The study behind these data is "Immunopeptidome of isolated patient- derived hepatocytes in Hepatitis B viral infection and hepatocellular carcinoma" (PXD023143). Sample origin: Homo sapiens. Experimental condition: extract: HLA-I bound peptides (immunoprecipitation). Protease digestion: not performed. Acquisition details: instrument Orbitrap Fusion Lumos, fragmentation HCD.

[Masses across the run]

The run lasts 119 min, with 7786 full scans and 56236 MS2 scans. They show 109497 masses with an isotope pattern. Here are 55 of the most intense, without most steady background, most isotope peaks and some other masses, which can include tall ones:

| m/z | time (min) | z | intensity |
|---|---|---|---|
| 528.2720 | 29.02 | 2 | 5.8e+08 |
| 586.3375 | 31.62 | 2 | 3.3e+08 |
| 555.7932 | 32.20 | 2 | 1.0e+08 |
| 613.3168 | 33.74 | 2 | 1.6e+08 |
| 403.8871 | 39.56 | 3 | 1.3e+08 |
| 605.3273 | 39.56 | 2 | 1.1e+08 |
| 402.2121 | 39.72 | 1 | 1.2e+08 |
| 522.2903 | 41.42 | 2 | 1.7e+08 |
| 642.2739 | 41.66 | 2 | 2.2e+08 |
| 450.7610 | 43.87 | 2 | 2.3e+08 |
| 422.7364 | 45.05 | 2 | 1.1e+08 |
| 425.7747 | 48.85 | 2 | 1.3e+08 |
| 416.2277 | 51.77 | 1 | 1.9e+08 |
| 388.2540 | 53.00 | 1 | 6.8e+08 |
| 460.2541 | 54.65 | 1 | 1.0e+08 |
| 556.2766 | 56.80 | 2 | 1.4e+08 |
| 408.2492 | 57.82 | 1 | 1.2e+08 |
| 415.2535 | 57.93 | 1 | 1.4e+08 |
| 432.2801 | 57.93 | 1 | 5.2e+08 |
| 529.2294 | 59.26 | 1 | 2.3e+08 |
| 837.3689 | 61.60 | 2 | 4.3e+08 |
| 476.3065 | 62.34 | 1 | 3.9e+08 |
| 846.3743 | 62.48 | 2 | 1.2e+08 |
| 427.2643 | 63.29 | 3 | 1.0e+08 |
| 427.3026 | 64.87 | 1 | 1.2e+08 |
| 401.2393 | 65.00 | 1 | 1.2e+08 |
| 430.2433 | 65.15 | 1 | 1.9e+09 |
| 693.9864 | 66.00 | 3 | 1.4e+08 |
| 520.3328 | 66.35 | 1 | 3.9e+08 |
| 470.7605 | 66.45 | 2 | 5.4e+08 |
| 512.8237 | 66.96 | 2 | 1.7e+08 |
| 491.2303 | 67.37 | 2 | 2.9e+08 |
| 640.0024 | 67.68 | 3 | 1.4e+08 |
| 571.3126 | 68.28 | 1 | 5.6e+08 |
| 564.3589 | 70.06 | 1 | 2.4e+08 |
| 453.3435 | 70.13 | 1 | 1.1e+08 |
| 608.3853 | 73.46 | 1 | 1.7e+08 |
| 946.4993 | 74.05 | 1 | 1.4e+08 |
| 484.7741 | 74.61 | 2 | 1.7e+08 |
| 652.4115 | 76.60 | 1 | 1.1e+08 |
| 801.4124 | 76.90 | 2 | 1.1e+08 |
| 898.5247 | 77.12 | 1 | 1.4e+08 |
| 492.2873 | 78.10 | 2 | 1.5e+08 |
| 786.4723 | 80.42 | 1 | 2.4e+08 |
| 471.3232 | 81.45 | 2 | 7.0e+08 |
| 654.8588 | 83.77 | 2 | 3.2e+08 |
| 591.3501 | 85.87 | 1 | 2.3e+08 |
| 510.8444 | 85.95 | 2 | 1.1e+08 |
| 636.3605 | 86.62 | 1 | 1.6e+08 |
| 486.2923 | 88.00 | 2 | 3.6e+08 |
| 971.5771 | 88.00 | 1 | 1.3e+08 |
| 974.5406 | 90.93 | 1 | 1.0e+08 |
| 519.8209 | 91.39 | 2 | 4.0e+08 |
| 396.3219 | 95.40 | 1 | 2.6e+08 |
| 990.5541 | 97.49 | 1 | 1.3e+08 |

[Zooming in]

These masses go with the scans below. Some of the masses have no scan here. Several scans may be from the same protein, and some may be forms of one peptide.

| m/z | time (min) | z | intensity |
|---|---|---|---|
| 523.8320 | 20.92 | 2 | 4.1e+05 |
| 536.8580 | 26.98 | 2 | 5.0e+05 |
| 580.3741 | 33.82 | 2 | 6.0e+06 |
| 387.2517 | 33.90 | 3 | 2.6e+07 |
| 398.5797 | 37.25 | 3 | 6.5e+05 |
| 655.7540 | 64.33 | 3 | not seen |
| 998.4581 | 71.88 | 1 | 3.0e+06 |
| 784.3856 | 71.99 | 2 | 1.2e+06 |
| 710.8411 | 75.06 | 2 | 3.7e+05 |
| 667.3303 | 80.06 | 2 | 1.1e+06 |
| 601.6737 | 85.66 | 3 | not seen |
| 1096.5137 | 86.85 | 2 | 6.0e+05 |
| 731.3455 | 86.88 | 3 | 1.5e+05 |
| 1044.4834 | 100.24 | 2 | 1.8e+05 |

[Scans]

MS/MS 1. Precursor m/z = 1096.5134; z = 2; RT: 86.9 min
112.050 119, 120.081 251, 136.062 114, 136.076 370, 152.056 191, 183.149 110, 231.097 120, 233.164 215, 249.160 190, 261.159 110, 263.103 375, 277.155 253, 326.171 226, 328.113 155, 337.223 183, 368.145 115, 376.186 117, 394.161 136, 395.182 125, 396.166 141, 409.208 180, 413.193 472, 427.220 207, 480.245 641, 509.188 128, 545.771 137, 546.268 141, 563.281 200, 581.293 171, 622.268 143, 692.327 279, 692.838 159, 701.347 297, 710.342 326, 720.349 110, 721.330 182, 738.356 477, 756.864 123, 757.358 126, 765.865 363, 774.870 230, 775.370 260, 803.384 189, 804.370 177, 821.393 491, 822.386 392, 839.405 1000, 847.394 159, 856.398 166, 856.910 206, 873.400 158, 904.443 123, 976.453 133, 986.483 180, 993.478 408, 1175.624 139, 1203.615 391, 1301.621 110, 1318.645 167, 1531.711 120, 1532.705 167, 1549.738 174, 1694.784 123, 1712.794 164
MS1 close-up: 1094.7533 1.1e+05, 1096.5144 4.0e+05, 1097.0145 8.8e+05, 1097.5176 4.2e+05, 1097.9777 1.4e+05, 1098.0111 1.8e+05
ID: QFHPEVTPGPIDTEYLFDS (0.99)
Source protein: Carbamoyl-phosphate synthase [ammonia], mitochondrial (CPS1, P31327)
Assigned peaks:
mz,ion
120.081,imm. F
136.076,imm. Y
231.097,int TE
233.164,int LF-CO
249.160,int YL-CO
261.159,int LF
263.103,int FD
277.155,int YL
326.171,int PEV
368.145,y3
376.186,int LFD
394.161,int TEY
395.182,b3-H2O
396.166,b3-NH3
413.193,b3
427.220,int PEVT
480.245,int PGPID
509.188,int DTEY
545.771,b10++
546.268,b10++ isotope
581.293,int PEVTPG
622.268,b5-NH3
701.347,b13-H2O++
710.342,b13++
720.349,b6-H2O
721.330,b6-NH3
738.356,b6
765.865,b14-H2O++
774.870,b14++
775.370,b14++ isotope
821.393,b7-H2O
822.386,b7-NH3
839.405,b7
847.394,b15-H2O++
856.398,b15++
976.453,b9-NH3
986.483,b17++
993.478,b9
1175.624,a11
1203.615,b11
1301.621,b12-NH3
1318.645,b12
1531.711,b14-NH3
1532.705,b14-NH3 isotope
1694.784,b15-NH3

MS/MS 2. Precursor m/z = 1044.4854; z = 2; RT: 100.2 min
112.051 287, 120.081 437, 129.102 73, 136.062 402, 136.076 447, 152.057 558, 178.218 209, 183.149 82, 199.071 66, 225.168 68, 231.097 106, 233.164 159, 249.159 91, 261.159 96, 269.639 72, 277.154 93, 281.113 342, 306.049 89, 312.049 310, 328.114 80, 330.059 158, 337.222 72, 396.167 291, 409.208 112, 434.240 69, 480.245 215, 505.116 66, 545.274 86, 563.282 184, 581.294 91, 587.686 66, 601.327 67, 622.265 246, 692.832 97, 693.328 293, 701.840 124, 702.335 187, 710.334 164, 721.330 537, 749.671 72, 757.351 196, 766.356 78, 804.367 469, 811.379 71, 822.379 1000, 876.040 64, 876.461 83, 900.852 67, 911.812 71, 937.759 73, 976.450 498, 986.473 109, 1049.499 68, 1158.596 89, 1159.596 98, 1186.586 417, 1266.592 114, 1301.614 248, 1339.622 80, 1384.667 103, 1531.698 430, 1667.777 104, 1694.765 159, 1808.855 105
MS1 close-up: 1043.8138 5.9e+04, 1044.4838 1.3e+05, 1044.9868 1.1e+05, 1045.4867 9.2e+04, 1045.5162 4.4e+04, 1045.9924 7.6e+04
ID: (-17.03)-QFHPEVTPGPIDTEYLFD (0.99)
Source protein: Carbamoyl-phosphate synthase [ammonia], mitochondrial (CPS1, P31327)
Assigned peaks:
mz,ion
120.081,imm. F
136.076,imm. Y
231.097,int TE
233.164,int LF-CO
249.159,int YL-CO
261.159,int LF
277.154,int YL
281.113,y2
396.167,b3
480.245,int PGPID
581.294,int PEVTPG
622.265,b5
692.832,b13-H2O++
693.328,b13-NH3++
701.840,b13++
702.335,b13++ isotope
721.330,b6
757.351,b14-H2O++
766.356,b14++
804.367,b7-H2O
822.379,b7
976.450,b9
1158.596,a11
1159.596,a11 isotope
1186.586,b11
1266.592,y11
1301.614,b12
1531.698,b14
1694.765,b15

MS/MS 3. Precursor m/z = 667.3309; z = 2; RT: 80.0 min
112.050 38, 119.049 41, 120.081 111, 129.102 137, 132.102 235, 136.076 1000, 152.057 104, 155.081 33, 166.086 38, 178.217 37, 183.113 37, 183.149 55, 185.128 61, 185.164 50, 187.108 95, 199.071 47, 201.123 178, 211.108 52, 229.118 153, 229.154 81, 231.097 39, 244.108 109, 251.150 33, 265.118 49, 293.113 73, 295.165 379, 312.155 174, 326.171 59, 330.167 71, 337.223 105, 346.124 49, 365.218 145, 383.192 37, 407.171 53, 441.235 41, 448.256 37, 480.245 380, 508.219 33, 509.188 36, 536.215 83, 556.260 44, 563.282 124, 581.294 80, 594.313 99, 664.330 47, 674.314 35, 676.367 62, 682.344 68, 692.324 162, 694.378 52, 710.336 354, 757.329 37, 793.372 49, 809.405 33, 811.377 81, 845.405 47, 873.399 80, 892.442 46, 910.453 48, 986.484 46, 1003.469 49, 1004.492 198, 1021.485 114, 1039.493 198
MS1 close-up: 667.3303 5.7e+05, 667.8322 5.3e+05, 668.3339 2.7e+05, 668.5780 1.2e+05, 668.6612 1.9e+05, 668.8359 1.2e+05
ID: EVTPGPIDTEYL (0.99)
Source protein: Carbamoyl-phosphate synthase [ammonia], mitochondrial (CPS1, P31327)
Assigned peaks:
mz,ion
132.102,y1
136.076,imm. Y
155.081,int PG
201.123,a2
211.108,b2-H2O
229.118,b2
231.097,int TE
265.118,int EY-CO
293.113,int EY
295.165,y2
312.155,b3-H2O
326.171,int PID
330.167,b3
346.124,int DTE
365.218,int PGPI
383.192,int GPID
480.245,int PGPID
509.188,int DTEY
556.260,int PIDTE
563.282,b6-H2O
581.294,b6
676.367,b7-H2O
694.378,b7
809.405,b8
892.442,b9-H2O
910.453,b9
986.484,y9-H2O
1004.492,y9
1021.485,b10-H2O
1039.493,b10

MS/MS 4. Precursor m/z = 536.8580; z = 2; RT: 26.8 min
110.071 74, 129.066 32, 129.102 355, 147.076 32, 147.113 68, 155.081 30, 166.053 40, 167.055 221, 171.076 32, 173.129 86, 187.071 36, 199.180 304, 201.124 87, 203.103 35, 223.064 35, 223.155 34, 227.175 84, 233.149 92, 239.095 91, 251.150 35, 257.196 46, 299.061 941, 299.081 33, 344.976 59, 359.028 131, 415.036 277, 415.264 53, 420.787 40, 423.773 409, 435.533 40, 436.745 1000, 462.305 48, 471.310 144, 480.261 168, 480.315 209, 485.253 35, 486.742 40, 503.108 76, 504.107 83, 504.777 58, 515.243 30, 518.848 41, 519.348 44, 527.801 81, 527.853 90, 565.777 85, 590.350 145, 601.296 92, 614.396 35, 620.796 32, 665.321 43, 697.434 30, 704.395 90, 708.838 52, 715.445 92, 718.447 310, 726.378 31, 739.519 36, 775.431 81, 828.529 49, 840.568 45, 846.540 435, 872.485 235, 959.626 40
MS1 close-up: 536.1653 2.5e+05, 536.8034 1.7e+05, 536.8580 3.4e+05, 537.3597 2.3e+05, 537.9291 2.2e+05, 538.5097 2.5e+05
ID: LIKKGKATTI (0.99)
Source protein: Carbamoyl-phosphate synthase [ammonia], mitochondrial (CPS1, P31327)
Assigned peaks:
mz,ion
199.180,a2
227.175,b2
233.149,y2
415.264,y8-NH3++
420.787,b8++
423.773,y8++
462.305,b9-H2O++
471.310,b9++
480.315,y9++
527.853,precursor-H2O++
590.350,y6
718.447,y7
739.519,b7
828.529,y8-H2O
840.568,b8
846.540,y8
959.626,y9

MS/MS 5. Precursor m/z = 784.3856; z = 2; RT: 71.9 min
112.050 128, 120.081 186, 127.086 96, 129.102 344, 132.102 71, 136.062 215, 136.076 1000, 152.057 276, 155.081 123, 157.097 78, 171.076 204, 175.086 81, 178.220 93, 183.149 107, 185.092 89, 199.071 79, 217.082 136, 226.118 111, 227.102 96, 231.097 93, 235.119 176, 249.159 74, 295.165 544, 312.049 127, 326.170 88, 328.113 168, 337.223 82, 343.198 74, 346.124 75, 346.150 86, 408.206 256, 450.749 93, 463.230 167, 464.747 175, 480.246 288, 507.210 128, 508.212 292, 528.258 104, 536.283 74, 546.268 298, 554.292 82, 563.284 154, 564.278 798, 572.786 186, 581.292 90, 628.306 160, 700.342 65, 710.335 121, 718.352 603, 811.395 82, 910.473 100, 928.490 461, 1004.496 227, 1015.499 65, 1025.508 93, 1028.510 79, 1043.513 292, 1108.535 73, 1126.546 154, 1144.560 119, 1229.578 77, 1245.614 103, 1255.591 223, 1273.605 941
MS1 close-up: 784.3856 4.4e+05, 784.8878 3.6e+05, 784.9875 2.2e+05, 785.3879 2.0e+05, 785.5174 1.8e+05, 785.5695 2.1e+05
Relative to scan 3, the neutral mass is about 234.11 Da heavier. Recurring here: that scan's y1, y2 and y9. Shifted by that mass: scan 3's b2 to 463.230 (b4 here), b3 to 564.278 (b5 here), b7 to 928.490 (b9 here), b8 to 1043.513 (b10 here), b9 to 1144.560 (b11 here).
ID: HPEVTPGPIDTEYL (0.99)
Source protein: Carbamoyl-phosphate synthase [ammonia], mitochondrial (CPS1, P31327)
Assigned peaks:
mz,ion
127.086,int PG-CO
132.102,y1
136.076,imm. Y
155.081,int PG
199.071,int DT-H2O
217.082,int DT
227.102,int PE
231.097,int TE
235.119,b2
295.165,y2
326.170,int PEV
328.113,int DTE-H2O
346.124,int DTE
346.150,b3-H2O
408.206,b8++
463.230,b4
464.747,b9++
480.246,int PGPID
536.283,a5
546.268,b5-H2O
564.278,b5
572.786,b11++
581.292,int PEVTPG
628.306,b12-H2O++
700.342,b7-H2O
718.352,b7
910.473,b9-H2O
928.490,b9
1004.496,y9
1025.508,b10-H2O
1043.513,b10
1126.546,b11-H2O
1144.560,b11
1245.614,a12
1255.591,b12-H2O
1273.605,b12

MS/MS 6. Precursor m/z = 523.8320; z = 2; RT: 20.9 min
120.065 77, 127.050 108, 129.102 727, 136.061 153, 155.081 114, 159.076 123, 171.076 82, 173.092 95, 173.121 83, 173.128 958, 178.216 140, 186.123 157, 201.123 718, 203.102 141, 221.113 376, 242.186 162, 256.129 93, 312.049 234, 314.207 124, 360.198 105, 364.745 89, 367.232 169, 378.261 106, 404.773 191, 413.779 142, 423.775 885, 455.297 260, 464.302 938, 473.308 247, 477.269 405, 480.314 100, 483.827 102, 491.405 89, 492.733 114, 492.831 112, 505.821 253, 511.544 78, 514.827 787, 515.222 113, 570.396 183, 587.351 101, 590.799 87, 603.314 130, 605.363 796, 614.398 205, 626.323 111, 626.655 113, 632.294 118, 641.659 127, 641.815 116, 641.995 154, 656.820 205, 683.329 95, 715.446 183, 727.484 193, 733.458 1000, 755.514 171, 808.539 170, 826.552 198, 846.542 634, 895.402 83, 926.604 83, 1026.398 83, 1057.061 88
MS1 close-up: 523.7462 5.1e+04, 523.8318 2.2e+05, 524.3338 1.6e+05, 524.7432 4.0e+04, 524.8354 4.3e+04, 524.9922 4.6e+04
ID: SLIKKGKATT (0.99)
Source protein: Carbamoyl-phosphate synthase [ammonia], mitochondrial (CPS1, P31327)
Assigned peaks:
mz,ion
120.065,y1
155.081,int AT-H2O
173.092,int AT
173.128,a2
186.123,int KG
201.123,b2
203.102,y2-H2O
221.113,y2
242.186,int IK
314.207,b3
367.232,y7++
378.261,b7++
404.773,b8-H2O++
413.779,b8++
423.775,y8++
455.297,b9-H2O++
464.302,b9++
477.269,y5
480.314,y9++
514.827,precursor-H2O++
570.396,b5
587.351,y6-H2O
605.363,y6
715.446,y7-H2O
733.458,y7
755.514,b7
808.539,b8-H2O
826.552,b8
846.542,y8

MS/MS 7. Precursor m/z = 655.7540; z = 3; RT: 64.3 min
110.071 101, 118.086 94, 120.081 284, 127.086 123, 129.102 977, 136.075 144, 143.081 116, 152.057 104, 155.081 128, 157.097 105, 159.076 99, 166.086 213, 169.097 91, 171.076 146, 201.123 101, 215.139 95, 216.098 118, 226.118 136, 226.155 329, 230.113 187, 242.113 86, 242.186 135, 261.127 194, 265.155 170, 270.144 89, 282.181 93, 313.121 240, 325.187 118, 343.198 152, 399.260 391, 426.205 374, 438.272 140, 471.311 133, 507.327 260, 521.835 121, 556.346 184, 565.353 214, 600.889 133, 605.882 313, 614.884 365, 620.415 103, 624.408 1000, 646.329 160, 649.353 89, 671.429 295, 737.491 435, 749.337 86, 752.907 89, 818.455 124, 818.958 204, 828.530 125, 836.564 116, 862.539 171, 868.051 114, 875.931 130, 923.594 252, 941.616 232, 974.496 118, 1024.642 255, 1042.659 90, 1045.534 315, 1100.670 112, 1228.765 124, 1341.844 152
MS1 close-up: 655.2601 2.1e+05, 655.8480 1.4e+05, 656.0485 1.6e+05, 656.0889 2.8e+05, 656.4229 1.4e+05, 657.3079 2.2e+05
ID: IKKGKATTITSVLPKPALV (0.99)
Source protein: Carbamoyl-phosphate synthase [ammonia], mitochondrial (CPS1, P31327)
Assigned peaks:
mz,ion
118.086,y1
169.097,int PA
215.139,int TI
226.155,int PK
242.186,b2
282.181,int PAL
399.260,y4
471.311,b9++
507.327,int PKPAL
521.835,b10++
556.346,b11-H2O++
565.353,b11++
605.882,b12-H2O++
614.884,b12++
624.408,y6
671.429,b13++
737.491,y7
828.530,b8
836.564,y8
862.539,y17++
868.051,b17++
923.594,y9
941.616,b9
1024.642,y10
1042.659,b10
1228.765,b12
1341.844,b13

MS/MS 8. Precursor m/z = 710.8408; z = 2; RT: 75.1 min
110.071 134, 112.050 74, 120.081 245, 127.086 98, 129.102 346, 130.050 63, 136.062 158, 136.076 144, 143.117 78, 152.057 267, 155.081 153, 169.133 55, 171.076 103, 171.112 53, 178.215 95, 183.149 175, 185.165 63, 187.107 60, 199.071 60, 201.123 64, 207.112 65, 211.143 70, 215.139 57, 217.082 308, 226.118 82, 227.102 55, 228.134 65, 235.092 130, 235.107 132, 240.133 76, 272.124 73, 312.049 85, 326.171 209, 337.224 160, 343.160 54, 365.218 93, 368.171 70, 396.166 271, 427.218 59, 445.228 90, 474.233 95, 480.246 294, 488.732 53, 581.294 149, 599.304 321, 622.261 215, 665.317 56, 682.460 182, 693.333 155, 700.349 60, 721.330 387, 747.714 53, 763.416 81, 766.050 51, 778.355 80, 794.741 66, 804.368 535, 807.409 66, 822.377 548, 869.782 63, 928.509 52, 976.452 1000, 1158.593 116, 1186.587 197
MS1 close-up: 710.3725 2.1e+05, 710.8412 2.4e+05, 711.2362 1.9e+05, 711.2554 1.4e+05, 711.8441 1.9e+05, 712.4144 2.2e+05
Against scan 2, this peptide measures about 667.29 Da lighter. Shared peaks include scan 2's b3, b5, b6, b7, b9 and b11. Shifted by that mass: scan 2's y11 to 599.304 (y6 here).
ID: (-17.03)-QFHPEVTPGPIDT (0.99)
Source protein: Carbamoyl-phosphate synthase [ammonia], mitochondrial (CPS1, P31327)
Assigned peaks:
mz,ion
110.071,imm. H
120.081,imm. F
127.086,int PG-CO
155.081,int PG
183.149,int PI-CO
201.123,int VT
211.143,int PI
217.082,y2-H2O
227.102,int PE
235.092,y2
326.171,int PEV
365.218,int PGPI
368.171,a3
396.166,b3
427.218,y4-H2O
445.228,y4
480.246,int PGPID
488.732,b9++
581.294,y6-H2O
599.304,y6
622.261,b5
693.333,a6
700.349,y7
721.330,b6
804.368,b7-H2O
822.377,b7
976.452,b9
1158.593,a11
1186.587,b11

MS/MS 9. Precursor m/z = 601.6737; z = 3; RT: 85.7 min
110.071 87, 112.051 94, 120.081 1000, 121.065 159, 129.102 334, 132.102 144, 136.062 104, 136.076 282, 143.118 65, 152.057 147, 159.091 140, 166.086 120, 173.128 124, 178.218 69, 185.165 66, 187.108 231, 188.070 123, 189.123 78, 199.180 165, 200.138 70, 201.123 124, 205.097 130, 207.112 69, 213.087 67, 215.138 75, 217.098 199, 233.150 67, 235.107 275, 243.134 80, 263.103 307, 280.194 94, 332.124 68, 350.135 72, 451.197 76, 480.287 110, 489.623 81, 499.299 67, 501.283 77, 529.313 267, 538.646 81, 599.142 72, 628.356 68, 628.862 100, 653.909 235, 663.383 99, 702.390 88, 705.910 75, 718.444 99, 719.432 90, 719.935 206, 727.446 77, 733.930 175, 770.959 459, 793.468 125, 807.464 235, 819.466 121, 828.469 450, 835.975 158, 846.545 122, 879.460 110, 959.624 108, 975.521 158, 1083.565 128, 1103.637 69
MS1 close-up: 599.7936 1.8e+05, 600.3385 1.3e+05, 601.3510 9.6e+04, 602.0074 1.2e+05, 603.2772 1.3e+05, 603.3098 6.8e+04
Compared with scan 4, the neutral mass is about 730.30 Da heavier. The peaks in common include that scan's y2, y7, y8 and y9.
ID: FDSFFSLIKKGKATTI (0.99)
Source protein: Carbamoyl-phosphate synthase [ammonia], mitochondrial (CPS1, P31327)
Assigned peaks:
mz,ion
120.081,imm. F
132.102,y1
215.138,y2-H2O
233.150,y2
235.107,a2
263.103,b2
332.124,b3-H2O
350.135,b3
653.909,y12++
718.444,y7
727.446,y13++
770.959,y14++
819.466,y15-H2O++
828.469,y15++
846.545,y8
959.624,y9

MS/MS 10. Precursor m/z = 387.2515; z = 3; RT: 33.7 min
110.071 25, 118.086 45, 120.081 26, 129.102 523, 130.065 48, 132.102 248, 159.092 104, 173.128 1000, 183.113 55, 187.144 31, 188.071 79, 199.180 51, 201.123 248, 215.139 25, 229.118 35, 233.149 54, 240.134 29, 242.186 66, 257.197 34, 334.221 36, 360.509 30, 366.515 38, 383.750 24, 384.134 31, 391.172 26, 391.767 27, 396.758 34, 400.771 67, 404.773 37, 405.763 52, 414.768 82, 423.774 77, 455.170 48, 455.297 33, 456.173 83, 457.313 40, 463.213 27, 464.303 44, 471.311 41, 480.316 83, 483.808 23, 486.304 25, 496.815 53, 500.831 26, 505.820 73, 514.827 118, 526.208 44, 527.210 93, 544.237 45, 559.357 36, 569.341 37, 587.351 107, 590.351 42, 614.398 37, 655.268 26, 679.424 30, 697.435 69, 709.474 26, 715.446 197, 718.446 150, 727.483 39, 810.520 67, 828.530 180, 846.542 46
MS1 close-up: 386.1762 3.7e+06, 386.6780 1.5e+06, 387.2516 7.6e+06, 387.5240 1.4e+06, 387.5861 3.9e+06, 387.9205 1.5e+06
Against scan 4, the neutral mass is about 87.03 Da heavier. Recurring here: scan 4's y2, y6, y7, y8, y8++ and y9++. Shifted by that mass, divided by the ion's charge: that scan's b8++ to 464.303 (b9++ here), b9++ to 514.827 (b10++ here).
ID: SLIKKGKATTI (0.99)
Source protein: Carbamoyl-phosphate synthase [ammonia], mitochondrial (CPS1, P31327)
Assigned peaks:
mz,ion
132.102,y1
173.128,a2
183.113,b2-H2O
201.123,b2
215.139,y2-H2O
233.149,y2
242.186,int IK
257.197,int KK
404.773,b8-H2O++
414.768,y8-H2O++
423.774,y8++
455.297,b9-H2O++
464.303,b9++
471.311,y9-H2O++
480.316,y9++
505.820,b10-H2O++
514.827,b10++
590.351,y6
718.446,y7
828.530,y8-H2O
846.542,y8

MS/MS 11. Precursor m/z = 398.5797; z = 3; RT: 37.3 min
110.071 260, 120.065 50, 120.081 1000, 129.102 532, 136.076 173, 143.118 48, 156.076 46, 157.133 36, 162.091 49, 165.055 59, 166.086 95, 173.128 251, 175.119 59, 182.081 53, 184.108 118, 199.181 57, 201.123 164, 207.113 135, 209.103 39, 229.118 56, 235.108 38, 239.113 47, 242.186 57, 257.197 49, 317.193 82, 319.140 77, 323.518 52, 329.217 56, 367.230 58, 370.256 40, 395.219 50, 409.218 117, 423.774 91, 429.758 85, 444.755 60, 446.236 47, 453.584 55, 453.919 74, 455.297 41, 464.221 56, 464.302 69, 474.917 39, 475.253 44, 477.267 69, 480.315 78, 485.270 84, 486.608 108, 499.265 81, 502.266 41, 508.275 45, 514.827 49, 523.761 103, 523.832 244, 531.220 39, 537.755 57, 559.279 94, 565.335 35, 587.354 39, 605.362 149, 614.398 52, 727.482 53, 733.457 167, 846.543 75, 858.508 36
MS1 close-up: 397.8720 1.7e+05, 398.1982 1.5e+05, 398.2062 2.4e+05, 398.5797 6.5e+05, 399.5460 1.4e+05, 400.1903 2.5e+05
Against scan 6, the neutral mass is about 147.07 Da heavier. The peaks in common include that scan's y1, y5, y6, y7, y7++, y8, y8++ and y9++.
ID: FSLIKKGKATT (0.99)
Source protein: Carbamoyl-phosphate synthase [ammonia], mitochondrial (CPS1, P31327)
Assigned peaks:
mz,ion
120.065,y1
120.081,imm. F
207.113,a2
235.108,b2
367.230,y7++
423.774,y8++
477.267,y5
480.315,y9++
514.827,y10-H2O++
523.832,y10++
587.354,y6-H2O
605.362,y6
733.457,y7
846.543,y8

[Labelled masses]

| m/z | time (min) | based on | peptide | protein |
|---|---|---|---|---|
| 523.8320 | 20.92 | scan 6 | SLIKKGKATT | CPS1 |
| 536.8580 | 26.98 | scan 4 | LIKKGKATTI | CPS1 |
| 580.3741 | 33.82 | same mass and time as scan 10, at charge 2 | SLIKKGKATTI | CPS1 |
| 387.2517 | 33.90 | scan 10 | SLIKKGKATTI | CPS1 |
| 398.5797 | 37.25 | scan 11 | FSLIKKGKATT | CPS1 |
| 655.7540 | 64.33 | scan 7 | IKKGKATTITSVLPKPALV | CPS1 |
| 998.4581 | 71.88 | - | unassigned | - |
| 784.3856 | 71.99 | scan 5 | HPEVTPGPIDTEYL | CPS1 |
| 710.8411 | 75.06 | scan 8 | (-17.03)-QFHPEVTPGPIDT | CPS1 |
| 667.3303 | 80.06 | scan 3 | EVTPGPIDTEYL | CPS1 |
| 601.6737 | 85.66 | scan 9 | FDSFFSLIKKGKATTI | CPS1 |
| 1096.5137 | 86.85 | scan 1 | QFHPEVTPGPIDTEYLFDS | CPS1 |
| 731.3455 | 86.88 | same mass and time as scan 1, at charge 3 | QFHPEVTPGPIDTEYLFDS | CPS1 |
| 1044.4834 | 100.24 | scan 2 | (-17.03)-QFHPEVTPGPIDTEYLFD | CPS1 |

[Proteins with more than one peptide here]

- Scans 1, 2, 3, 4, 5, 6, 7, 8, 9, 10 and 11: 11 peptides of Carbamoyl-phosphate synthase [ammonia], mitochondrial (CPS1, P31327). These scans cover residues 375-416 of its 1500 residues.